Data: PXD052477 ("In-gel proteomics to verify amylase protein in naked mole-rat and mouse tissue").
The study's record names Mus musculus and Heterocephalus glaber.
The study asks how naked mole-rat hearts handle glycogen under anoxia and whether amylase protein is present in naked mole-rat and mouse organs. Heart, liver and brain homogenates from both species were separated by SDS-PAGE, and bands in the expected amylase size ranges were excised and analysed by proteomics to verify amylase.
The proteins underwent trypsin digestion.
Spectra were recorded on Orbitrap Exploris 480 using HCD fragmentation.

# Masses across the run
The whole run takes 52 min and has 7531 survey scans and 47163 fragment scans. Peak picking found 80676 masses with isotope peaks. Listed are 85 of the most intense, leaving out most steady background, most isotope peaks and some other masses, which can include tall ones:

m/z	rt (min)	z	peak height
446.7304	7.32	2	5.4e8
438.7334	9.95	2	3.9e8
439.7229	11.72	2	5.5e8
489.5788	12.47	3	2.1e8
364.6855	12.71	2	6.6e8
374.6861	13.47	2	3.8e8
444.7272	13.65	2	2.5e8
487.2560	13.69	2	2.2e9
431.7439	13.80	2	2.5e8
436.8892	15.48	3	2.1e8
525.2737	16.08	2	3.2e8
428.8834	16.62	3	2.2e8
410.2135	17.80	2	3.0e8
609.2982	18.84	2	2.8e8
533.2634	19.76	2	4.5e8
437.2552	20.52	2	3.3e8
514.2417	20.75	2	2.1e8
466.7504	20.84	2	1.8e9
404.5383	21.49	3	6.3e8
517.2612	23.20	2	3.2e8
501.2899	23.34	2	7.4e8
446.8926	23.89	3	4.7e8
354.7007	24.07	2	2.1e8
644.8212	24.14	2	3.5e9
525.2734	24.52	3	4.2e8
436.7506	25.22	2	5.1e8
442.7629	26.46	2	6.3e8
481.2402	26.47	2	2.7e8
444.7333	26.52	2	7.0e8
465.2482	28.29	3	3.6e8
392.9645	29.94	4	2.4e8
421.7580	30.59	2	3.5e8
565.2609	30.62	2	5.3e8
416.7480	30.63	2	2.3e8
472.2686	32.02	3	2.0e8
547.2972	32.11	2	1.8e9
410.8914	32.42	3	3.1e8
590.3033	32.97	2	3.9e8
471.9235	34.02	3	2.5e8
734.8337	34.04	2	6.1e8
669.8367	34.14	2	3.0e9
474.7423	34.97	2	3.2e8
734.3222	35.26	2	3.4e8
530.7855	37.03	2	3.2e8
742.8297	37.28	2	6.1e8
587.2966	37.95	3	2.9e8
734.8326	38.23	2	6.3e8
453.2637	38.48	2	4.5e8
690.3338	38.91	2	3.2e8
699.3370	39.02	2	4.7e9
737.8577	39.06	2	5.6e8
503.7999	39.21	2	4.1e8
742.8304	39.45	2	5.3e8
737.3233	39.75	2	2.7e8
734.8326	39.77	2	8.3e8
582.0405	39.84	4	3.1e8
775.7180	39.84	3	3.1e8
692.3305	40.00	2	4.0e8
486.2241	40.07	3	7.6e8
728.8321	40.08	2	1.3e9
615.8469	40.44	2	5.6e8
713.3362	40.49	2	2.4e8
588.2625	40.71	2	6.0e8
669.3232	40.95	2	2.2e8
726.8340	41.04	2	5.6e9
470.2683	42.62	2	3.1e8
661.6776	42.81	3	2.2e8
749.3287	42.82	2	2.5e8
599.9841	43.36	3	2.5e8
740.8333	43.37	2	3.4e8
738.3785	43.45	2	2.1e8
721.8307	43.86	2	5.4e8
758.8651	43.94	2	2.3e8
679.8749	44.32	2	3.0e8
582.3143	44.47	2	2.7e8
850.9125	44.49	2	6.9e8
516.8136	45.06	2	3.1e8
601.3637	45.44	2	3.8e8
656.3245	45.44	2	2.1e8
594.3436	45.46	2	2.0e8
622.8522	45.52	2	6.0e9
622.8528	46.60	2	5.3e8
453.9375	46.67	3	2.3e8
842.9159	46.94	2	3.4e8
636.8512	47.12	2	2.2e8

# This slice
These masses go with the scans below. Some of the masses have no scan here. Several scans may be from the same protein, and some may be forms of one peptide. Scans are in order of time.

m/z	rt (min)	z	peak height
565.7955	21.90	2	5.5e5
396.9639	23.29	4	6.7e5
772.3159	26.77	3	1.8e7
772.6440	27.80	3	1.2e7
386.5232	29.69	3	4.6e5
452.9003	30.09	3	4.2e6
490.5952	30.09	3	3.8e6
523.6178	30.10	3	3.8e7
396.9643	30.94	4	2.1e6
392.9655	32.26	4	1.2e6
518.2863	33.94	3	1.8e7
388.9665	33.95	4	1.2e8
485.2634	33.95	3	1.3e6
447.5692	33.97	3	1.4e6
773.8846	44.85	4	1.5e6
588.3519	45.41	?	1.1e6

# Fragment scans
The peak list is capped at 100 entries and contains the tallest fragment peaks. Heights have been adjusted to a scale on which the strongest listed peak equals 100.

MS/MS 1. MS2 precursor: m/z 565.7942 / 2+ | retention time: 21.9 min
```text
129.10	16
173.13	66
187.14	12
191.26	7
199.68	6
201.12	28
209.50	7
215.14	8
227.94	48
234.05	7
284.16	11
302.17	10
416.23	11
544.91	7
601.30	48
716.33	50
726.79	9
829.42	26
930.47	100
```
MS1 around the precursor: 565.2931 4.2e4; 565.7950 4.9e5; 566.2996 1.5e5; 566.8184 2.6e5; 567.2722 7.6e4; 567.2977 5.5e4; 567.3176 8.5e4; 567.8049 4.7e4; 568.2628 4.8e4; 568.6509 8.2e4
Likeliest peptide: TVTLDGQGPSR
Probability: 99%
Lower-ranked matches: nothing close
Source protein: Flavin reductase (NADPH) (BLVRB, A0A0P6JUR8, Heterocephalus glaber)
Fragment assignments:
* 173.13 = a(2)
* 187.14 = TL-CO internal
* 201.12 = b(2)
* 215.14 = TL internal
* 284.16 = b(3)-H2O
* 302.17 = b(3)
* 416.23 = y(4)
* 601.30 = y(6)
* 716.33 = y(7)
* 829.42 = y(8)
* 930.47 = y(9)

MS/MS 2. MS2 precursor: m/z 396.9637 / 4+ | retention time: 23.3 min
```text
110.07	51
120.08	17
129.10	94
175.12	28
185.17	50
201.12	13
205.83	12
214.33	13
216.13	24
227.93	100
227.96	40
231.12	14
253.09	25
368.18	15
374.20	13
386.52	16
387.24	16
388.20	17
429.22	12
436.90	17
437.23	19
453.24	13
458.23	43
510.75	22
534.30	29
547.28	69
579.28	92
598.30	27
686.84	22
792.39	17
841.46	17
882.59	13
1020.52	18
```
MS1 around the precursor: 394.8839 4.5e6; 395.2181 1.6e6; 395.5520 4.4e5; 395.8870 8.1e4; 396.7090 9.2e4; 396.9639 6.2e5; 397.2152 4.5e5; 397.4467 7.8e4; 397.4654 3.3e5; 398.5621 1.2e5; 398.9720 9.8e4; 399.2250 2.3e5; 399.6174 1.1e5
Likeliest peptide: VISKHDLGHFM(diox)LR
Probability: 90%
Lower-ranked matches: nothing close
Source protein: Flavin reductase (NADPH) (BLVRB, A0A0P6JUR8, Heterocephalus glaber)
Fragment assignments:
* 110.07 = Imm-H
* 120.08 = Imm-F
* 175.12 = y(1)
* 185.17 = a(2)
* 201.12 = IS internal
* 216.13 = SK internal
* 253.09 = HD internal
* 368.18 = y(5)^2
* 386.52 = y(9)^3
* 429.22 = y(10)^3
* 453.24 = y(7)^2
* 458.23 = y(11)^3
* 510.75 = y(8)^2
* 579.28 = y(9)^2
* 598.30 = y(4)
* 686.84 = y(11)^2
* 792.39 = y(6)

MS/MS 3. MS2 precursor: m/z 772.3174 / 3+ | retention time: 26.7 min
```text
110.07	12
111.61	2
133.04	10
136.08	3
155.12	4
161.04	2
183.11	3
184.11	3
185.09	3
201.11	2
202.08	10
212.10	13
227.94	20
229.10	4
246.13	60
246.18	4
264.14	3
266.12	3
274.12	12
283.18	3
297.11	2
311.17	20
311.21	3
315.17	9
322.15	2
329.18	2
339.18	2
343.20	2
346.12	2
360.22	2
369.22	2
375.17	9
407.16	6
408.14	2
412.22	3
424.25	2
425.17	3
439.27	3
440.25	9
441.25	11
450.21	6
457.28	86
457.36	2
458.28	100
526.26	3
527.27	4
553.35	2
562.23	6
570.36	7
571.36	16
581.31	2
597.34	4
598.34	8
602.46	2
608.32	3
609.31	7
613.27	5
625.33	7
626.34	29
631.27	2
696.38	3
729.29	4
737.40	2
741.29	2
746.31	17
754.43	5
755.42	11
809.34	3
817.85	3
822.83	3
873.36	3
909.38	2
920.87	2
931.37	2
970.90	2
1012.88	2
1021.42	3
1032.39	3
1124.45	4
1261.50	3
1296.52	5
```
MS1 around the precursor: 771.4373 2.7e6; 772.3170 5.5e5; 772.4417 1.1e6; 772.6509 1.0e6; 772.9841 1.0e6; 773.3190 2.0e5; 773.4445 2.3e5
Likeliest peptide: C(cam)LTTDEYNGHNTYPSHQYD
Probability: 99%
Lower-ranked matches: nothing close
Source protein: Flavin reductase (NADPH) (BLVRB, A0A0P6JUR8, Heterocephalus glaber)
Fragment assignments:
* 110.07 = Imm-H
* 133.04 = a(1)
* 136.08 = Imm-Y
* 246.13 = a(2)
* 274.12 = b(2)
* 297.11 = y(2)
* 322.15 = PSH internal
* 346.12 = TDE internal
* 375.17 = b(3)
* 407.16 = y(3)-H2O
* 408.14 = y(3)-NH3
* 425.17 = y(3)
* 450.21 = PSHQ internal
* 562.23 = y(4)
* 613.27 = PSHQY internal
* 631.27 = y(10)^2
* 729.29 = y(6)-NH3
* 746.31 = y(6)
* 909.38 = y(7)
* 970.90 = y(16)^2
* 1012.88 = y(17)-NH3^2
* 1021.42 = y(17)^2
* 1124.45 = y(9)
* 1261.50 = y(10)

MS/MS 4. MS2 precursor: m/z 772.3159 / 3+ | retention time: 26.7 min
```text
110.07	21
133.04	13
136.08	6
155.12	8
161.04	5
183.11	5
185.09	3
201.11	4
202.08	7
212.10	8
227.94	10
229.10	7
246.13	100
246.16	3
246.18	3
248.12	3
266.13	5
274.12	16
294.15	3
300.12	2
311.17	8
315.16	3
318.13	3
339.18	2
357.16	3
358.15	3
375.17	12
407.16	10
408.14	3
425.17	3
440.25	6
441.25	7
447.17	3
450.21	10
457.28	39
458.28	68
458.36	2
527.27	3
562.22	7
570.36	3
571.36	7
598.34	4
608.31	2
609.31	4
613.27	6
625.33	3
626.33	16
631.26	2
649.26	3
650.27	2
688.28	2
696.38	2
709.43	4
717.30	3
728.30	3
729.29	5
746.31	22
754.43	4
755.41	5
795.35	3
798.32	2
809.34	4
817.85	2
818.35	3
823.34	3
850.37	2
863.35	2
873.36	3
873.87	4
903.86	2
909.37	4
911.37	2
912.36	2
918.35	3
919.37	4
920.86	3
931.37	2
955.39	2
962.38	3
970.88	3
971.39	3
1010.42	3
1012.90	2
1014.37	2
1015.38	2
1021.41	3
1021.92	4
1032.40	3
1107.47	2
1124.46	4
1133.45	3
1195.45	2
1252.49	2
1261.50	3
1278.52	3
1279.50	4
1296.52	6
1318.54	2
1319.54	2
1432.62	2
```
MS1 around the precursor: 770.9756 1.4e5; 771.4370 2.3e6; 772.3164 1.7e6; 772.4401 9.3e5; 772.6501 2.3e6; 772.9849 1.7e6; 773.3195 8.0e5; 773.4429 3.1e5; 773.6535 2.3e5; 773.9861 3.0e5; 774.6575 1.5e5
The same precursor as scan 3 and at about the same time. The peaks in common include scan 3's y(3), y(4), y(6), y(7), y(9), y(10), y(10)^2 and y(17)^2.
Likeliest peptide: C(cam)LTTDEYNGHNTYPSHQYD
Probability: 99%
Lower-ranked matches: nothing close
Source protein: Flavin reductase (NADPH) (BLVRB, A0A0P6JUR8, Heterocephalus glaber)
Fragment assignments:
* 110.07 = Imm-H
* 133.04 = a(1)
* 136.08 = Imm-Y
* 185.09 = PS internal
* 246.13 = a(2)
* 266.13 = HQ internal
* 274.12 = b(2)
* 300.12 = TTD-H2O internal
* 318.13 = TTD internal
* 357.16 = b(3)-H2O
* 375.17 = b(3)
* 407.16 = y(3)-H2O
* 408.14 = y(3)-NH3
* 425.17 = y(3)
* 447.17 = TTDE internal
* 450.21 = PSHQ internal
* 562.22 = y(4)
* 613.27 = PSHQY internal
* 631.26 = y(10)^2
* 649.26 = y(5)
* 728.30 = y(6)-H2O
* 729.29 = y(6)-NH3
* 746.31 = y(6)
* 798.32 = y(13)^2
* 909.37 = y(7)
* 911.37 = y(15)-H2O^2
* 962.38 = y(16)-NH3^2
* 970.88 = y(16)^2
* 1010.42 = y(8)
* 1012.90 = y(17)-NH3^2
* 1021.41 = y(17)^2
* 1021.92 = y(17)^2 iso1
* 1124.46 = y(9)
* 1261.50 = y(10)
* 1318.54 = y(11)
* 1319.54 = y(11) iso1

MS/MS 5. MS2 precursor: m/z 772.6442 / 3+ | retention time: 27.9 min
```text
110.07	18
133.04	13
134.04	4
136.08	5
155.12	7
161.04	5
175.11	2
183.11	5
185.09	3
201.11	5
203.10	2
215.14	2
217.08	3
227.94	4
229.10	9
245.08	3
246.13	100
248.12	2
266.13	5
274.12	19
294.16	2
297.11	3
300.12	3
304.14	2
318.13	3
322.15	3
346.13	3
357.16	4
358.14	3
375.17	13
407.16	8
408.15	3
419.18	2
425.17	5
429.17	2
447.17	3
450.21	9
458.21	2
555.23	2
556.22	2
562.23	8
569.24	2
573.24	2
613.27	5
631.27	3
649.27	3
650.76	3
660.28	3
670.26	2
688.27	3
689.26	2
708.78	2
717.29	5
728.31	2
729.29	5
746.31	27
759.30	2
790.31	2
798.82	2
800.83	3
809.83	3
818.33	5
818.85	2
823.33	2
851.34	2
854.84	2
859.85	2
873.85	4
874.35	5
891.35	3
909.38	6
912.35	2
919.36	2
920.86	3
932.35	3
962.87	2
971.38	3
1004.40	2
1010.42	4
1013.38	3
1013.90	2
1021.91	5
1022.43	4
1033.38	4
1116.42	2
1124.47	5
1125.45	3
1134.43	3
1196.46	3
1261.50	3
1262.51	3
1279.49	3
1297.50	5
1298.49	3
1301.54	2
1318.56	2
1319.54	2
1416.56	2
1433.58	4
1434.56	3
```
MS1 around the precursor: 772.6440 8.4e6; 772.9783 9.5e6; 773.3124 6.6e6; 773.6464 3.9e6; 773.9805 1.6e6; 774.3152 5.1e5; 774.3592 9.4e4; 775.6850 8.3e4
Compared with scan 3, this peptide measures about 0.98 Da heavier. The peaks in common include that scan's b(3), y(2), y(3), y(4), y(6), y(7), y(9) and y(10)^2. Shifted by that mass, divided by the ion's charge: scan 3's y(16)^2 to 971.38, y(17)^2 to 1021.91.
Likeliest peptide: C(cam)LTTDEYN(deam)GHNTYPSHQYD
Probability: 60%
Lower-ranked matches: C(cam)LTTDEYNGHN(deam)TYPSHQYD (30%)
Source protein: Flavin reductase (NADPH) (BLVRB, A0A0P6JUR8, Heterocephalus glaber)
Fragment assignments under the best match:
* 110.07 = Imm-H
* 133.04 = a(1)
* 134.04 = y(1)
* 136.08 = Imm-Y
* 175.11 = TT-CO internal
* 185.09 = PS internal
* 203.10 = TT internal
* 215.14 = LT internal
* 217.08 = TD internal
* 245.08 = DE internal
* 246.13 = a(2)
* 266.13 = HQ internal
* 274.12 = b(2)
* 297.11 = y(2)
* 300.12 = TTD-H2O internal
* 318.13 = TTD internal
* 346.13 = TDE internal
* 357.16 = b(3)-H2O
* 375.17 = b(3)
* 407.16 = y(3)-H2O
* 408.15 = y(3)-NH3
* 425.17 = y(3)
* 447.17 = TTDE internal
* 450.21 = PSHQ internal
* 458.21 = b(4)-H2O
* 562.23 = y(4)
* 573.24 = b(5)-H2O
* 613.27 = PSHQY internal
* 631.27 = y(10)^2
* 649.27 = y(5)
* 650.76 = y(11)-H2O^2
* 708.78 = y(12)-NH3^2
* 717.29 = y(12)^2
* 728.31 = y(6)-H2O
* 729.29 = y(6)-NH3
* 746.31 = y(6)
* 790.31 = y(13)-NH3^2
* 798.82 = y(13)^2
* 854.84 = y(14)-NH3^2
* 891.35 = y(7)-H2O
* 909.38 = y(7)
* 912.35 = y(15)-NH3^2
* 920.86 = y(15)^2
* 962.87 = y(16)-NH3^2
* 971.38 = y(16)^2
* 1010.42 = y(8)
* 1013.38 = y(17)-NH3^2
* 1021.91 = y(17)^2
* 1124.47 = y(9)
* 1301.54 = y(11)-NH3
* 1318.56 = y(11)
* 1416.56 = y(12)-NH3
* 1433.58 = y(12)

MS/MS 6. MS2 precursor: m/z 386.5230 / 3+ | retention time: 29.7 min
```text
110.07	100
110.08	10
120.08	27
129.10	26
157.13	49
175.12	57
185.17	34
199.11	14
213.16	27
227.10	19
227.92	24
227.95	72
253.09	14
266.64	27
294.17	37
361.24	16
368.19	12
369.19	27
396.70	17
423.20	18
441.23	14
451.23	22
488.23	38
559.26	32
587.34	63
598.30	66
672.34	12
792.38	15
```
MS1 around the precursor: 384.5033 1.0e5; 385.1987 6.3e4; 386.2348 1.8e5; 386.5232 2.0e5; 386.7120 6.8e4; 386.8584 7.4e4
Compared with scan 2, this peptide measures about 427.28 Da lighter. Recurring here: scan 2's y(1), y(4) and y(6).
Likeliest peptide: HDLGHFM(diox)LR
Probability: 90%
Lower-ranked matches: nothing close
Source protein: Flavin reductase (NADPH) (BLVRB, A0A0P6JUR8, Heterocephalus glaber)
Fragment assignments:
* 110.07 = Imm-H
* 120.08 = Imm-F
* 175.12 = y(1)
* 253.09 = b(2)
* 368.19 = y(5)^2
* 396.70 = y(6)^2
* 423.20 = b(4)
* 451.23 = y(3)
* 598.30 = y(4)
* 792.38 = y(6)

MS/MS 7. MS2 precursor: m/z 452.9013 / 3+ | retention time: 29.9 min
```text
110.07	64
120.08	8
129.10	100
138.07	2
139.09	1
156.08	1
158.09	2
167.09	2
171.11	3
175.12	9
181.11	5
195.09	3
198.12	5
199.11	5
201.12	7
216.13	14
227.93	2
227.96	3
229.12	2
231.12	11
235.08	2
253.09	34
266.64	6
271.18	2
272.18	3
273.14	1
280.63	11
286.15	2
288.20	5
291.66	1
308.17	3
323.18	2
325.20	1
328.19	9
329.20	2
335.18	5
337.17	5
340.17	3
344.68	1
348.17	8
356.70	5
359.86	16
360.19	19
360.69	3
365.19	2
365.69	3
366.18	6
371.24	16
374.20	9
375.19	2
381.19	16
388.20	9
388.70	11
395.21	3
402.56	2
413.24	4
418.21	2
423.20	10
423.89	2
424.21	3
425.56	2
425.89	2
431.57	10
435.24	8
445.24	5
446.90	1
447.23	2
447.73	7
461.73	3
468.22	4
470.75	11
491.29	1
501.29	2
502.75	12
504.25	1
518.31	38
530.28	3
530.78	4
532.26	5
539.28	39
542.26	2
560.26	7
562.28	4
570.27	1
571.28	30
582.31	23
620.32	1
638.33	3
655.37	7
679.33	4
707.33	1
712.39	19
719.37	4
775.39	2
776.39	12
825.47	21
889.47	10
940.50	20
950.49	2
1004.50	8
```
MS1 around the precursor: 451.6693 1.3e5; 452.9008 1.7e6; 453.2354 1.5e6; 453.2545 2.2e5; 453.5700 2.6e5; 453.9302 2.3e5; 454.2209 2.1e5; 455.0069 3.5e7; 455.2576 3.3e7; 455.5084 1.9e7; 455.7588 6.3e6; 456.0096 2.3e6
Likeliest peptide: SKHDLGHFM(ox)LR
Probability: 98%
Lower-ranked matches: nothing close
Source protein: Flavin reductase (NADPH) (BLVRB, A0A0P6JUR8, Heterocephalus glaber)
Fragment assignments:
* 110.07 = Imm-H
* 120.08 = Imm-F
* 158.09 = y(1)-NH3
* 175.12 = y(1)
* 198.12 = b(2)-H2O
* 199.11 = b(2)-NH3
* 216.13 = b(2)
* 271.18 = y(2)-NH3
* 288.20 = y(2)
* 291.66 = y(4)^2
* 308.17 = LGH internal
* 325.20 = a(3)
* 328.19 = y(5)-CH4SO^2
* 335.18 = b(3)-H2O
* 356.70 = y(6)-CH4SO^2
* 360.19 = y(5)^2
* 366.18 = HDL internal
* 371.24 = y(3)-CH4SO
* 381.19 = y(9)^3
* 388.20 = b(7)^2
* 388.70 = y(6)^2
* 413.24 = y(7)-CH4SO^2
* 418.21 = y(3)-NH3
* 423.20 = HDLG internal
* 423.89 = y(10)^3
* 431.57 = precursor-CH4SO^3
* 435.24 = y(3)
* 445.24 = y(7)^2
* 446.90 = precursor-H2O^3
* 447.23 = precursor-H2O^3 iso1
* 461.73 = b(8)^2
* 468.22 = b(4)
* 470.75 = y(8)-CH4SO^2
* 502.75 = y(8)^2
* 518.31 = y(4)-CH4SO
* 539.28 = y(9)-CH4SO^2
* 562.28 = y(9)-H2O^2
* 571.28 = y(9)^2
* 582.31 = y(4)
* 620.32 = b(6)-H2O
* 638.33 = b(6)
* 655.37 = y(5)-CH4SO
* 712.39 = y(6)-CH4SO
* 719.37 = y(5)
* 775.39 = b(7)
* 776.39 = y(6)
* 825.47 = y(7)-CH4SO
* 889.47 = y(7)
* 940.50 = y(8)-CH4SO
* 1004.50 = y(8)

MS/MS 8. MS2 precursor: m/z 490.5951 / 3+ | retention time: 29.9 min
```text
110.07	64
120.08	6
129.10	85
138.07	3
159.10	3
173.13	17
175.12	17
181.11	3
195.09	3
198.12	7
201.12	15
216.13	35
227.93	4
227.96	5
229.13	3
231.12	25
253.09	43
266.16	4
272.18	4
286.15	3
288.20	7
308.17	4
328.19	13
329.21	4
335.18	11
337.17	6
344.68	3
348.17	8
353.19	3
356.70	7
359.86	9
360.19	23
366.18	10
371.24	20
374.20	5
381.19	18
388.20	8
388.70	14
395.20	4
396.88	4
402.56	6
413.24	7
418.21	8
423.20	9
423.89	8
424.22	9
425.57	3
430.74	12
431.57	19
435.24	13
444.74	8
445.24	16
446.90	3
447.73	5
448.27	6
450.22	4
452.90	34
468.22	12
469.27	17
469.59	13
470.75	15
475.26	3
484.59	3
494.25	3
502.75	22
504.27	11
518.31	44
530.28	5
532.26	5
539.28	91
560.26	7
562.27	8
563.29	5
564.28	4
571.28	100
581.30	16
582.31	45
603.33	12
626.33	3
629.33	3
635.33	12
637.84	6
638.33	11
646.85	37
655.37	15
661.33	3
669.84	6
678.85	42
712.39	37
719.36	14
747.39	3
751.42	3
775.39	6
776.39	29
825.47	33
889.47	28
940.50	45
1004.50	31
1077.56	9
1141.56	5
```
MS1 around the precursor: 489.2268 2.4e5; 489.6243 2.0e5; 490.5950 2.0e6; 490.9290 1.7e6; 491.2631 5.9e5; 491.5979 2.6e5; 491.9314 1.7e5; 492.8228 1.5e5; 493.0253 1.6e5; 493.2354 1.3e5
Against scan 7, this peptide measures about 113.08 Da heavier. The two peak together, so the shorter may have broken off the longer in the ion source. Shared peaks include scan 7's y(6)^2, y(7), y(7)^2, y(8), y(8)^2, y(9)^2, y(9)^3 and y(10)^3. Moved by the same mass, divided by the ion's charge: that scan's b(4) to 581.30 (b(5) here), b(6) to 751.42 (b(7) here), b(7)^2 to 444.74 (b(8)^2 here).
Likeliest peptide: ISKHDLGHFM(ox)LR
Probability: 99%
Lower-ranked matches: nothing close
Source protein: Flavin reductase (NADPH) (BLVRB, A0A0P6JUR8, Heterocephalus glaber)
Fragment assignments:
* 110.07 = Imm-H
* 120.08 = Imm-F
* 173.13 = a(2)
* 175.12 = y(1)
* 201.12 = b(2)
* 288.20 = y(2)
* 308.17 = LGH internal
* 328.19 = y(5)-CH4SO^2
* 335.18 = SKH-H2O internal
* 353.19 = SKH internal
* 356.70 = y(6)-CH4SO^2
* 360.19 = y(5)^2
* 366.18 = HDL internal
* 371.24 = y(3)-CH4SO
* 381.19 = y(9)^3
* 388.70 = y(6)^2
* 413.24 = y(7)-CH4SO^2
* 418.21 = y(3)-NH3
* 423.20 = HDLG internal
* 423.89 = y(10)^3
* 424.22 = y(10)^3 iso1
* 435.24 = y(3)
* 444.74 = b(8)^2
* 445.24 = y(7)^2
* 452.90 = y(11)^3
* 468.22 = SKHD internal
* 470.75 = y(8)-CH4SO^2
* 484.59 = precursor-H2O^3
* 502.75 = y(8)^2
* 518.31 = y(4)-CH4SO
* 539.28 = y(9)-CH4SO^2
* 562.27 = y(9)-H2O^2
* 563.29 = b(5)-H2O
* 564.28 = b(5)-NH3
* 571.28 = y(9)^2
* 581.30 = b(5)
* 582.31 = y(4)
* 603.33 = y(10)-CH4SO^2
* 626.33 = y(10)-H2O^2
* 635.33 = y(10)^2
* 646.85 = y(11)-CH4SO^2
* 655.37 = y(5)-CH4SO
* 669.84 = y(11)-H2O^2
* 678.85 = y(11)^2
* 712.39 = y(6)-CH4SO
* 719.36 = y(5)
* 751.42 = b(7)
* 776.39 = y(6)
* 825.47 = y(7)-CH4SO
* 889.47 = y(7)
* 940.50 = y(8)-CH4SO
* 1004.50 = y(8)
* 1077.56 = y(9)-CH4SO
* 1141.56 = y(9)

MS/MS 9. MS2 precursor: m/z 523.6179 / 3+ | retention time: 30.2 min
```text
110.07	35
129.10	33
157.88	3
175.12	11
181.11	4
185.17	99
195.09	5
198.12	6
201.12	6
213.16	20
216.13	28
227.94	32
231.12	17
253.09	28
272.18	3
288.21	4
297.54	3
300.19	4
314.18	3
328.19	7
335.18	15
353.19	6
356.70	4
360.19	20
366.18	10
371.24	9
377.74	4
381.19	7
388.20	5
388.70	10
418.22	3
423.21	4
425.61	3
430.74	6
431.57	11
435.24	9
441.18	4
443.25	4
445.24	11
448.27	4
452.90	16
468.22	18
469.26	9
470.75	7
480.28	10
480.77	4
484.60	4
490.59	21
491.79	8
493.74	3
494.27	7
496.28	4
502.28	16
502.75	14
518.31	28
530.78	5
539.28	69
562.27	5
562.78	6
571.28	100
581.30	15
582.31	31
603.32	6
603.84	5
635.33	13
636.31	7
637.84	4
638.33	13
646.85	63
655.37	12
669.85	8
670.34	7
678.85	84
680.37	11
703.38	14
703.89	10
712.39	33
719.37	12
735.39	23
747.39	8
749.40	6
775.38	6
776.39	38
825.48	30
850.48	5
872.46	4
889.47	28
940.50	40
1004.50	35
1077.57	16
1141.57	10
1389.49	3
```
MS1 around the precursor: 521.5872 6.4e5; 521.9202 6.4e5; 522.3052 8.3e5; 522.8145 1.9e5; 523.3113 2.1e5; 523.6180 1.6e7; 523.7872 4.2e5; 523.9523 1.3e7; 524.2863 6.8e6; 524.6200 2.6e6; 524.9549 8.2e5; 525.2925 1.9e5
Compared with scan 8, the neutral mass is about 99.07 Da heavier. The two peak together, so the shorter may have broken off the longer in the ion source. Shared peaks include scan 8's y(7)^2, y(8), y(8)^2, y(9), y(9)^2, y(10)^2, y(11)^2 and y(11)^3. Moved by the same mass, divided by the ion's charge: that scan's b(2) to 300.19 (b(3) here), b(5) to 680.37 (b(6) here), b(7) to 850.48 (b(8) here), b(8)^2 to 494.27 (b(9)^2 here).
Likeliest peptide: VISKHDLGHFM(ox)LR
Probability: 99%
Lower-ranked matches: nothing close
Source protein: Flavin reductase (NADPH) (BLVRB, A0A0P6JUR8, Heterocephalus glaber)
Fragment assignments:
* 110.07 = Imm-H
* 175.12 = y(1)
* 185.17 = a(2)
* 195.09 = GH internal
* 198.12 = SK-H2O internal
* 201.12 = IS internal
* 213.16 = b(2)
* 216.13 = SK internal
* 253.09 = HD internal
* 288.21 = y(2)
* 300.19 = b(3)
* 328.19 = y(5)-CH4SO^2
* 335.18 = SKH-H2O internal
* 353.19 = SKH internal
* 356.70 = y(6)-CH4SO^2
* 360.19 = y(5)^2
* 366.18 = HDL internal
* 371.24 = y(3)-CH4SO
* 381.19 = KHD internal
* 388.70 = y(6)^2
* 435.24 = y(3)
* 445.24 = y(7)^2
* 452.90 = y(11)^3
* 468.22 = SKHD internal
* 470.75 = y(8)-CH4SO^2
* 490.59 = y(12)^3
* 493.74 = y(8)-H2O^2
* 494.27 = b(9)^2
* 502.28 = precursor-CH4SO^3
* 502.75 = y(8)^2
* 518.31 = y(4)-CH4SO
* 539.28 = y(9)-CH4SO^2
* 571.28 = y(9)^2
* 582.31 = y(4)
* 635.33 = y(10)^2
* 646.85 = y(11)-CH4SO^2
* 655.37 = y(5)-CH4SO
* 669.85 = y(11)-H2O^2
* 670.34 = y(11)-NH3^2
* 678.85 = y(11)^2
* 680.37 = b(6)
* 712.39 = y(6)-CH4SO
* 719.37 = y(5)
* 735.39 = y(12)^2
* 776.39 = y(6)
* 825.48 = y(7)-CH4SO
* 850.48 = b(8)
* 872.46 = y(7)-NH3
* 889.47 = y(7)
* 940.50 = y(8)-CH4SO
* 1004.50 = y(8)
* 1077.57 = y(9)-CH4SO
* 1141.57 = y(9)

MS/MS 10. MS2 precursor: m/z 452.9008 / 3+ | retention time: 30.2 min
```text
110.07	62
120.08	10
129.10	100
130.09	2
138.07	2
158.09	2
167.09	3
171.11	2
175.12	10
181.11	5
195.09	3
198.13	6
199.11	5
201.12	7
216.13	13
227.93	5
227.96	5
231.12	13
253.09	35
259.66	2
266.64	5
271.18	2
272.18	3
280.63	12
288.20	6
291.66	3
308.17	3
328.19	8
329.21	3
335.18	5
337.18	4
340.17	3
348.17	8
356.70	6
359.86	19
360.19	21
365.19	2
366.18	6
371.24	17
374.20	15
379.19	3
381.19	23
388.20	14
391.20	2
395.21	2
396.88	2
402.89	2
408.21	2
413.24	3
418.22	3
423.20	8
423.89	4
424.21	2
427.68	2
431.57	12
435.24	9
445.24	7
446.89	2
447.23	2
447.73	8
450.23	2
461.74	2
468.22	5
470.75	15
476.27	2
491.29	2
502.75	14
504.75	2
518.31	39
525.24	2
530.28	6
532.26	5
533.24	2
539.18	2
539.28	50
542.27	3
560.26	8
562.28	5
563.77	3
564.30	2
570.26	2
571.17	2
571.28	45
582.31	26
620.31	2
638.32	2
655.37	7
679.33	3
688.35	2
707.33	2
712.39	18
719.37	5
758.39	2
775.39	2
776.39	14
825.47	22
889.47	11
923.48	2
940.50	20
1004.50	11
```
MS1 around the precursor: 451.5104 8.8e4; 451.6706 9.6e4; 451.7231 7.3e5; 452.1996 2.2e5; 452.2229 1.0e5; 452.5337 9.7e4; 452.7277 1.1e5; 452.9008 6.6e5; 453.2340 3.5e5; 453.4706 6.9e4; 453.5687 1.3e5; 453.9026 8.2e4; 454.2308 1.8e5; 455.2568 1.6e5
Same precursor as scan 7 and at about the same time. Shared peaks include that scan's y(6), y(7), y(7)^2, y(8), y(8)^2, y(9)^2, y(9)^3 and y(10)^3.
Likeliest peptide: SKHDLGHFM(ox)LR
Probability: 98%
Lower-ranked matches: nothing close
Source protein: Flavin reductase (NADPH) (BLVRB, A0A0P6JUR8, Heterocephalus glaber)
Fragment assignments:
* 110.07 = Imm-H
* 120.08 = Imm-F
* 158.09 = y(1)-NH3
* 175.12 = y(1)
* 198.13 = b(2)-H2O
* 199.11 = b(2)-NH3
* 216.13 = b(2)
* 259.66 = y(4)-CH4SO^2
* 271.18 = y(2)-NH3
* 288.20 = y(2)
* 291.66 = y(4)^2
* 308.17 = LGH internal
* 328.19 = y(5)-CH4SO^2
* 335.18 = b(3)-H2O
* 360.19 = y(5)^2
* 366.18 = HDL internal
* 371.24 = y(3)-CH4SO
* 379.19 = b(7)-H2O^2
* 381.19 = y(9)^3
* 388.20 = b(7)^2
* 413.24 = y(7)-CH4SO^2
* 418.22 = y(3)-NH3
* 423.20 = HDLG internal
* 423.89 = y(10)^3
* 431.57 = precursor-CH4SO^3
* 435.24 = y(3)
* 445.24 = y(7)^2
* 446.89 = precursor-H2O^3
* 447.23 = precursor-H2O^3 iso1
* 468.22 = b(4)
* 470.75 = y(8)-CH4SO^2
* 502.75 = y(8)^2
* 518.31 = y(4)-CH4SO
* 539.28 = y(9)-CH4SO^2
* 562.28 = y(9)-H2O^2
* 564.30 = y(4)-H2O
* 571.28 = y(9)^2
* 582.31 = y(4)
* 620.31 = b(6)-H2O
* 638.32 = b(6)
* 655.37 = y(5)-CH4SO
* 712.39 = y(6)-CH4SO
* 719.37 = y(5)
* 775.39 = b(7)
* 776.39 = y(6)
* 825.47 = y(7)-CH4SO
* 889.47 = y(7)
* 940.50 = y(8)-CH4SO
* 1004.50 = y(8)

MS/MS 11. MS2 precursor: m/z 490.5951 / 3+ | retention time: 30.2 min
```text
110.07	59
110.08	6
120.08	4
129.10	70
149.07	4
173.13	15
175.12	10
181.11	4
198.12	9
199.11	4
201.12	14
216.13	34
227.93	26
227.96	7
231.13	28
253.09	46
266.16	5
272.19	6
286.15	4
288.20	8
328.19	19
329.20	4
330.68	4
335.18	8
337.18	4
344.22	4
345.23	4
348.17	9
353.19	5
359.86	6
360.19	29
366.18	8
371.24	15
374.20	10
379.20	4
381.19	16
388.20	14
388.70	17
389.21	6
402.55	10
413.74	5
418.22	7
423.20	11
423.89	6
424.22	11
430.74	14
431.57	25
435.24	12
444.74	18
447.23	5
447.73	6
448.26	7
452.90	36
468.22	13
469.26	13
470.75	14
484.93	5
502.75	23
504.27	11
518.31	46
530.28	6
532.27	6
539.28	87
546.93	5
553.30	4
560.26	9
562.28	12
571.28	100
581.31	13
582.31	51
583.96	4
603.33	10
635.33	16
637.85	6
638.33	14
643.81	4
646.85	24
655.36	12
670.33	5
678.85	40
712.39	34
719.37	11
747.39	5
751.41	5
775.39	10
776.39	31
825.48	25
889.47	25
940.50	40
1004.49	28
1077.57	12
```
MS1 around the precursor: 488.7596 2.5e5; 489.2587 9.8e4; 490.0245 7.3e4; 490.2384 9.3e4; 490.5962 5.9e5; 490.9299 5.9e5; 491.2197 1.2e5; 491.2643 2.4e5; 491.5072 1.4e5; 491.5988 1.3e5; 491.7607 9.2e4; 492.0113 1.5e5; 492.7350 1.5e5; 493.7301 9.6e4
The same precursor as scan 8 and at about the same time. Shared peaks include that scan's y(8), y(8)^2, y(9)^2, y(9)^3, y(10)^2, y(10)^3, y(11)^2 and y(11)^3.
Likeliest peptide: ISKHDLGHFM(ox)LR
Probability: 99%
Lower-ranked matches: nothing close
Source protein: Flavin reductase (NADPH) (BLVRB, A0A0P6JUR8, Heterocephalus glaber)
Fragment assignments:
* 110.07 = Imm-H
* 120.08 = Imm-F
* 173.13 = a(2)
* 175.12 = y(1)
* 201.12 = b(2)
* 288.20 = y(2)
* 328.19 = y(5)-CH4SO^2
* 360.19 = y(5)^2
* 366.18 = HDL internal
* 371.24 = y(3)-CH4SO
* 381.19 = y(9)^3
* 388.70 = y(6)^2
* 418.22 = y(3)-NH3
* 423.20 = HDLG internal
* 423.89 = y(10)^3
* 435.24 = y(3)
* 444.74 = b(8)^2
* 448.26 = b(4)-H2O
* 452.90 = y(11)^3
* 468.22 = SKHD internal
* 469.26 = precursor-CH4SO^3
* 470.75 = y(8)-CH4SO^2
* 484.93 = precursor-NH3^3
* 502.75 = y(8)^2
* 518.31 = y(4)-CH4SO
* 539.28 = y(9)-CH4SO^2
* 562.28 = y(9)-H2O^2
* 571.28 = y(9)^2
* 581.31 = b(5)
* 582.31 = y(4)
* 635.33 = y(10)^2
* 646.85 = y(11)-CH4SO^2
* 655.36 = y(5)-CH4SO
* 670.33 = y(11)-NH3^2
* 678.85 = y(11)^2
* 712.39 = y(6)-CH4SO
* 719.37 = y(5)
* 751.41 = b(7)
* 776.39 = y(6)
* 825.48 = y(7)-CH4SO
* 889.47 = y(7)
* 940.50 = y(8)-CH4SO
* 1004.49 = y(8)
* 1077.57 = y(9)-CH4SO

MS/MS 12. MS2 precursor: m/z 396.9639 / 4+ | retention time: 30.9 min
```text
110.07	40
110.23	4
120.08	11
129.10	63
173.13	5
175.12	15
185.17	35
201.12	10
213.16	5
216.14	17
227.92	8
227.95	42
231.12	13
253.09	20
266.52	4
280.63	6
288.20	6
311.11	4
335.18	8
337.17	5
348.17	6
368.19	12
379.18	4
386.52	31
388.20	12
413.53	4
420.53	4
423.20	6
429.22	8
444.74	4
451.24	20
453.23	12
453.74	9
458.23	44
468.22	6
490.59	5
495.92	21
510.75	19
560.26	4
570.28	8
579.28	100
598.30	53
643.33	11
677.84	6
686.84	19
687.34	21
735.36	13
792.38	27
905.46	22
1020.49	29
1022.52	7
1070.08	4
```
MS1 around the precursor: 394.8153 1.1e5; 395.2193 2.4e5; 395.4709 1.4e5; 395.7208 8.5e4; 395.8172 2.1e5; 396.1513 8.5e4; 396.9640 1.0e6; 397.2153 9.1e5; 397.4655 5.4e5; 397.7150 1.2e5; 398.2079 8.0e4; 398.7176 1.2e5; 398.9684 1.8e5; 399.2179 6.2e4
Same precursor as scan 2, but 8 min later. Shared peaks include that scan's y(6), y(7)^2, y(8)^2, y(9)^2, y(9)^3, y(10)^3, y(11)^2 and y(11)^3.
Likeliest peptide: VISKHDLGHFM(diox)LR
Probability: 90%
Lower-ranked matches: nothing close
Source protein: Flavin reductase (NADPH) (BLVRB, A0A0P6JUR8, Heterocephalus glaber)
Fragment assignments:
* 110.07 = Imm-H
* 120.08 = Imm-F
* 173.13 = IS-CO internal
* 175.12 = y(1)
* 185.17 = a(2)
* 201.12 = IS internal
* 213.16 = b(2)
* 216.14 = SK internal
* 253.09 = HD internal
* 288.20 = y(2)
* 311.11 = FM(diox) internal
* 368.19 = y(5)^2
* 386.52 = y(9)^3
* 423.20 = HDLG internal
* 429.22 = y(10)^3
* 451.24 = y(3)
* 453.23 = y(7)^2
* 458.23 = y(11)^3
* 468.22 = SKHD internal
* 495.92 = y(12)^3
* 510.75 = y(8)^2
* 570.28 = y(9)-H2O^2
* 579.28 = y(9)^2
* 598.30 = y(4)
* 643.33 = y(10)^2
* 677.84 = y(11)-H2O^2
* 686.84 = y(11)^2
* 687.34 = y(11)^2 iso1
* 735.36 = y(5)
* 792.38 = y(6)
* 905.46 = y(7)
* 1020.49 = y(8)

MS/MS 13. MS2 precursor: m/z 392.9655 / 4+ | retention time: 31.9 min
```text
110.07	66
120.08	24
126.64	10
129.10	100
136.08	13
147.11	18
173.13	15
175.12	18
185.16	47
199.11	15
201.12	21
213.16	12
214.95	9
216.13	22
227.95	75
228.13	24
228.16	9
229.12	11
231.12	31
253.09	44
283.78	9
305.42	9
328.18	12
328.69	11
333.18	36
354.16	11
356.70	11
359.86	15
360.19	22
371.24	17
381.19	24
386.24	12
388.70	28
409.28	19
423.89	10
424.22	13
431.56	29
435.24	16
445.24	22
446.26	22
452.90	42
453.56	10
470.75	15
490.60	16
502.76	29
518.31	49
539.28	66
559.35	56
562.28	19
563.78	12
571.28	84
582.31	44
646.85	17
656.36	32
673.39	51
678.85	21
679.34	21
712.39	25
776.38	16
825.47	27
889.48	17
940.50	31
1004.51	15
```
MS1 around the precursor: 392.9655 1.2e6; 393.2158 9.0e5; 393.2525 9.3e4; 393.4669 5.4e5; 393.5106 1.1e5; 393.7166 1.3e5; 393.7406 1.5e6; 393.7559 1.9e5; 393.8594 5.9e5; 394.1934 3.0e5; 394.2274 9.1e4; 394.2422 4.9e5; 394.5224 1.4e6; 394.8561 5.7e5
Same neutral mass as scan 9, at another charge, but 2 min later. The peaks in common include scan 9's y(7), y(7)^2, y(8), y(8)^2, y(9)^2, y(11)^2, y(11)^3 and y(12)^3.
Likeliest peptide: VISKHDLGHFM(ox)LR
Probability: 99%
Lower-ranked matches: nothing close
Source protein: Flavin reductase (NADPH) (BLVRB, A0A0P6JUR8, Heterocephalus glaber)
Fragment assignments:
* 110.07 = Imm-H
* 120.08 = Imm-F
* 175.12 = y(1)
* 185.16 = a(2)
* 213.16 = b(2)
* 360.19 = y(5)^2
* 381.19 = y(9)^3
* 388.70 = y(6)^2
* 423.89 = y(10)^3
* 435.24 = y(3)
* 445.24 = y(7)^2
* 452.90 = y(11)^3
* 490.60 = y(12)^3
* 502.76 = y(8)^2
* 518.31 = y(4)-CH4SO
* 539.28 = y(9)-CH4SO^2
* 562.28 = y(9)-H2O^2
* 571.28 = y(9)^2
* 582.31 = y(4)
* 646.85 = y(11)-CH4SO^2
* 678.85 = y(11)^2
* 712.39 = y(6)-CH4SO
* 776.38 = y(6)
* 825.47 = y(7)-CH4SO
* 889.48 = y(7)
* 940.50 = y(8)-CH4SO
* 1004.51 = y(8)

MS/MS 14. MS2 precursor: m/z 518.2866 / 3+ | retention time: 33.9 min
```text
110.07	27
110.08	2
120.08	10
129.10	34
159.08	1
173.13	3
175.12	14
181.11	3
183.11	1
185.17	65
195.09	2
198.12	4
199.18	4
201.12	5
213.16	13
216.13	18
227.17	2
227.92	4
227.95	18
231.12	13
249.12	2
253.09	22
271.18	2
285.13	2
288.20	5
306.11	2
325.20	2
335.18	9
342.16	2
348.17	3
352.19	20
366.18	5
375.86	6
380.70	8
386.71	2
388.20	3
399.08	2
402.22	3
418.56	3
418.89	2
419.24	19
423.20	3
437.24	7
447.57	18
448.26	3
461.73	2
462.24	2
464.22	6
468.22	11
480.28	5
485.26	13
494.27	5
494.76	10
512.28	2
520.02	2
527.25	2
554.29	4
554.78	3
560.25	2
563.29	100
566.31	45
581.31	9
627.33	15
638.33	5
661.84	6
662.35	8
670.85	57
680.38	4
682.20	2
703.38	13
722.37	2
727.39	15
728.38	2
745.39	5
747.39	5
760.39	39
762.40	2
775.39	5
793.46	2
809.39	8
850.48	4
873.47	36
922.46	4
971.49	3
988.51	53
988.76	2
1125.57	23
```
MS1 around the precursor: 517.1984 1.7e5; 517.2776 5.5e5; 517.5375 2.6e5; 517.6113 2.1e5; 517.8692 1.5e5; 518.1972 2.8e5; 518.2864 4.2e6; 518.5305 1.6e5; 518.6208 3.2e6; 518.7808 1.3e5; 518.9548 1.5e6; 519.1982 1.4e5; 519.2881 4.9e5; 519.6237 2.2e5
Against scan 9, the neutral mass is about 15.99 Da lighter. Shared peaks include that scan's b(2), b(6), b(8), b(9)^2, y(1) and y(2). Shifted by that mass, divided by the ion's charge: scan 9's y(3) to 419.24, y(4) to 566.31, y(5) to 703.38, y(5)^2 to 352.19, y(6) to 760.39.
Likeliest peptide: VISKHDLGHFMLR
Probability: 99%
Lower-ranked matches: nothing close
Source protein: Flavin reductase (NADPH) (BLVRB, A0A0P6JUR8, Heterocephalus glaber)
Fragment assignments:
* 110.07 = Imm-H
* 120.08 = Imm-F
* 173.13 = IS-CO internal
* 175.12 = y(1)
* 183.11 = IS-H2O internal
* 185.17 = a(2)
* 195.09 = GH internal
* 198.12 = SK-H2O internal
* 201.12 = IS internal
* 213.16 = b(2)
* 216.13 = SK internal
* 253.09 = HD internal
* 271.18 = y(2)-NH3
* 285.13 = HF internal
* 288.20 = y(2)
* 342.16 = GHF internal
* 352.19 = y(5)^2
* 366.18 = HDL internal
* 380.70 = y(6)^2
* 402.22 = y(3)-NH3
* 419.24 = y(3)
* 423.20 = HDLG internal
* 437.24 = y(7)^2
* 447.57 = y(11)^3
* 468.22 = SKHD internal
* 485.26 = b(9)-H2O^2
* 494.27 = b(9)^2
* 494.76 = y(8)^2
* 512.28 = precursor-H2O^3
* 554.78 = y(9)-NH3^2
* 563.29 = y(9)^2
* 566.31 = y(4)
* 627.33 = y(10)^2
* 661.84 = y(11)-H2O^2
* 662.35 = y(11)-H2O^2 iso1
* 670.85 = y(11)^2
* 680.38 = b(6)
* 703.38 = y(5)
* 727.39 = y(12)^2
* 760.39 = y(6)
* 793.46 = b(7)
* 850.48 = b(8)
* 873.47 = y(7)
* 971.49 = y(8)-NH3
* 988.51 = y(8)
* 1125.57 = y(9)

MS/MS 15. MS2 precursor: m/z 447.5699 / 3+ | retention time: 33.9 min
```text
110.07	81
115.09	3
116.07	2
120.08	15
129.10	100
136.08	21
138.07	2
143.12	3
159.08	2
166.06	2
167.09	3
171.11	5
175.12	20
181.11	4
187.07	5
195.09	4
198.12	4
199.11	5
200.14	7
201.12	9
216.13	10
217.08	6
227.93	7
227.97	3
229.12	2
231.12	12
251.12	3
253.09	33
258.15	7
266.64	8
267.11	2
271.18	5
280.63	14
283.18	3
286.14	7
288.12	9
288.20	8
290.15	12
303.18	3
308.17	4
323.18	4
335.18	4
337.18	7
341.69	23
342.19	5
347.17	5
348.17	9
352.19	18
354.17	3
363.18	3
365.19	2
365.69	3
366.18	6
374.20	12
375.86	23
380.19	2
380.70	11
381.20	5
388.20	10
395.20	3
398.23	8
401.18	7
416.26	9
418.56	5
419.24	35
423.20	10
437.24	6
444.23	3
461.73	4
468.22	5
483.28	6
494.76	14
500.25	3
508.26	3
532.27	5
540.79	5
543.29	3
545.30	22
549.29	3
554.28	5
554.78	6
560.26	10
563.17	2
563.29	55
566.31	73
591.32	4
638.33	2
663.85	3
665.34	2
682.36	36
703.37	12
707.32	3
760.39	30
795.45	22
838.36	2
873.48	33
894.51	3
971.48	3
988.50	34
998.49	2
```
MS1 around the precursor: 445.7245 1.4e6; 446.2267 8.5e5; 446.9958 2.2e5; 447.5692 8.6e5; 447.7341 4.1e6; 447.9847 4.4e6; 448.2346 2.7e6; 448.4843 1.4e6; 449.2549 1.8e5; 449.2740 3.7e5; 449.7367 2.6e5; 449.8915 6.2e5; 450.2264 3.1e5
Against scan 10, this peptide measures about 15.99 Da lighter. Shared peaks include that scan's b(2), b(4), b(6), b(7)^2, y(1) and y(2). Moved by the same mass, divided by the ion's charge: that scan's y(3) to 419.24, y(4) to 566.31, y(5) to 703.37, y(5)^2 to 352.19, y(6) to 760.39.
Likeliest peptide: SKHDLGHFMLR
Probability: 99%
Lower-ranked matches: nothing close
Source protein: Flavin reductase (NADPH) (BLVRB, A0A0P6JUR8, Heterocephalus glaber)
Fragment assignments:
* 110.07 = Imm-H
* 120.08 = Imm-F
* 143.12 = LG-CO internal
* 167.09 = GH-CO internal
* 171.11 = LG internal
* 175.12 = y(1)
* 195.09 = GH internal
* 198.12 = b(2)-H2O
* 199.11 = b(2)-NH3
* 201.12 = DL-CO internal
* 216.13 = b(2)
* 229.12 = DL internal
* 253.09 = HD internal
* 271.18 = y(2)-NH3
* 286.14 = DLG internal
* 288.20 = y(2)
* 308.17 = LGH internal
* 335.18 = b(3)-H2O
* 352.19 = y(5)^2
* 366.18 = HDL internal
* 375.86 = y(9)^3
* 380.70 = y(6)^2
* 388.20 = b(7)^2
* 418.56 = y(10)^3
* 419.24 = y(3)
* 423.20 = HDLG internal
* 437.24 = y(7)^2
* 461.73 = b(8)^2
* 468.22 = b(4)
* 494.76 = y(8)^2
* 549.29 = y(4)-NH3
* 554.28 = y(9)-H2O^2
* 554.78 = y(9)-H2O^2 iso1
* 563.29 = y(9)^2
* 566.31 = y(4)
* 638.33 = b(6)
* 703.37 = y(5)
* 760.39 = y(6)
* 873.48 = y(7)
* 971.48 = y(8)-NH3
* 988.50 = y(8)

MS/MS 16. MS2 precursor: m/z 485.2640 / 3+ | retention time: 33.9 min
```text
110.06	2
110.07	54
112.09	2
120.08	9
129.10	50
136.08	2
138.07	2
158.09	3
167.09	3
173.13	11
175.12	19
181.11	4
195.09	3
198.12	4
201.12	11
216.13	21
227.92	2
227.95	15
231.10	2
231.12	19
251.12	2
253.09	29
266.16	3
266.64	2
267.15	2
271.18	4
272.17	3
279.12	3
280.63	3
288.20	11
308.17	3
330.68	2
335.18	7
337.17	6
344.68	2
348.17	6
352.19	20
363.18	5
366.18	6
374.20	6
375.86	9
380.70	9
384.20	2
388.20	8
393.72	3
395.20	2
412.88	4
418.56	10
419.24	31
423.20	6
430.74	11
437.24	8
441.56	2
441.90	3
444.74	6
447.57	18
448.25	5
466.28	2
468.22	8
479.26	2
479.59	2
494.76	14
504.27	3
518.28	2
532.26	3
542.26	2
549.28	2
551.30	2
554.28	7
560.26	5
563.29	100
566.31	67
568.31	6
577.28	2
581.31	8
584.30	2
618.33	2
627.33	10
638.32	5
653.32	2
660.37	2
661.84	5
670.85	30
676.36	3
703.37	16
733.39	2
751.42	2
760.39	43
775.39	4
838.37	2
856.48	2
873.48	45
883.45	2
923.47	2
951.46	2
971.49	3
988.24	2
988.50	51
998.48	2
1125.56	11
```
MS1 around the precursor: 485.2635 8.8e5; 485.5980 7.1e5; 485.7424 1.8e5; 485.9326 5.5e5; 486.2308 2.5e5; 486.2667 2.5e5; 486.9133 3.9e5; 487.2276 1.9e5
Against scan 8, the neutral mass is about 15.99 Da lighter. Recurring here: scan 8's b(2), b(5), b(7), b(8)^2, y(1) and y(2). Shifted by that mass, divided by the ion's charge: that scan's y(3) to 419.24, y(4) to 566.31, y(5) to 703.37, y(5)^2 to 352.19, y(6) to 760.39.
Likeliest peptide: ISKHDLGHFMLR
Probability: 99%
Lower-ranked matches: nothing close
Source protein: Flavin reductase (NADPH) (BLVRB, A0A0P6JUR8, Heterocephalus glaber)
Fragment assignments:
* 110.07 = Imm-H
* 112.09 = Imm-R-NH3
* 120.08 = Imm-F
* 158.09 = y(1)-NH3
* 167.09 = GH-CO internal
* 173.13 = a(2)
* 175.12 = y(1)
* 195.09 = GH internal
* 198.12 = SK-H2O internal
* 201.12 = b(2)
* 216.13 = SK internal
* 251.12 = FM-CO internal
* 253.09 = HD internal
* 266.16 = KH internal
* 271.18 = y(2)-NH3
* 279.12 = FM internal
* 288.20 = y(2)
* 308.17 = LGH internal
* 352.19 = y(5)^2
* 366.18 = HDL internal
* 375.86 = y(9)^3
* 380.70 = y(6)^2
* 418.56 = y(10)^3
* 419.24 = y(3)
* 423.20 = HDLG internal
* 437.24 = y(7)^2
* 444.74 = b(8)^2
* 447.57 = y(11)^3
* 466.28 = b(4)
* 468.22 = SKHD internal
* 479.26 = precursor-H2O^3
* 479.59 = precursor-NH3^3
* 494.76 = y(8)^2
* 518.28 = b(9)^2
* 549.28 = y(4)-NH3
* 554.28 = y(9)-H2O^2
* 563.29 = y(9)^2
* 566.31 = y(4)
* 581.31 = b(5)
* 618.33 = y(10)-H2O^2
* 627.33 = y(10)^2
* 661.84 = y(11)-H2O^2
* 670.85 = y(11)^2
* 703.37 = y(5)
* 751.42 = b(7)
* 760.39 = y(6)
* 873.48 = y(7)
* 971.49 = y(8)-NH3
* 988.50 = y(8)
* 1125.56 = y(9)

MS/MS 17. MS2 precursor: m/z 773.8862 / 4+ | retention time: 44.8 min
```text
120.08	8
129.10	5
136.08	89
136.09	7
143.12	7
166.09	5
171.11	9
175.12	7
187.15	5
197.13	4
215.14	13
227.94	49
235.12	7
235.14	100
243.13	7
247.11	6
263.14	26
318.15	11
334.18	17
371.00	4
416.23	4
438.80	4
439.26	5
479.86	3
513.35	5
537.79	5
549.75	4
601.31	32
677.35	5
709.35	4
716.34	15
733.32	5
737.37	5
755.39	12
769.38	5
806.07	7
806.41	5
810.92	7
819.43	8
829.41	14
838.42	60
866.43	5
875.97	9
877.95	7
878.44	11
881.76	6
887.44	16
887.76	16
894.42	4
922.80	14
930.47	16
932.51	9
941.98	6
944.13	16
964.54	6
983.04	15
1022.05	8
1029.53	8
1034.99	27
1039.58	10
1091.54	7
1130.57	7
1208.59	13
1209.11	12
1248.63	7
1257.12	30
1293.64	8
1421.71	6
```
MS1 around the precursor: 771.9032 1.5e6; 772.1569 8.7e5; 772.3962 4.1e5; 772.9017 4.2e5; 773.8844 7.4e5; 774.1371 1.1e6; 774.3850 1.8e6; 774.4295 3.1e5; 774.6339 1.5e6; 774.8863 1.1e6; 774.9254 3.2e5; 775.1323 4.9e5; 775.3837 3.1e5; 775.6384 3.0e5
Likeliest peptide: unidentified

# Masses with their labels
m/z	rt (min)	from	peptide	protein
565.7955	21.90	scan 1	TVTLDGQGPSR	BLVRB
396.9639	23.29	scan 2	VISKHDLGHFM(diox)LR	BLVRB
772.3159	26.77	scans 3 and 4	C(cam)LTTDEYNGHNTYPSHQYD	BLVRB
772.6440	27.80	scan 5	C(cam)LTTDEYN(deam)GHNTYPSHQYD (site uncertain)	BLVRB
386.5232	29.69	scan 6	HDLGHFM(diox)LR	BLVRB
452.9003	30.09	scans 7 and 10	SKHDLGHFM(ox)LR	BLVRB
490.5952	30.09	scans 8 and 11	ISKHDLGHFM(ox)LR	BLVRB
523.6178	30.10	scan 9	VISKHDLGHFM(ox)LR	BLVRB
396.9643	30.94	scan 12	VISKHDLGHFM(diox)LR	BLVRB
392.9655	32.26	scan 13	VISKHDLGHFM(ox)LR	BLVRB
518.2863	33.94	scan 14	VISKHDLGHFMLR	BLVRB
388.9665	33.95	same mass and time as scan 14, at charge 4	VISKHDLGHFMLR	BLVRB
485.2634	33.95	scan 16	ISKHDLGHFMLR	BLVRB
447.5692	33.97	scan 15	SKHDLGHFMLR	BLVRB
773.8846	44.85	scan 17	no label	-
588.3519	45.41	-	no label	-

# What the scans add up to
- Scans 1, 2, 3, 4, 5, 6, 7, 8, 9, 10, 11, 12, 13, 14, 15 and 16: 6 peptides of Flavin reductase (NADPH) (BLVRB, A0A0P6JUR8, Heterocephalus glaber). These scans cover residues 164-206 of its 206 residues.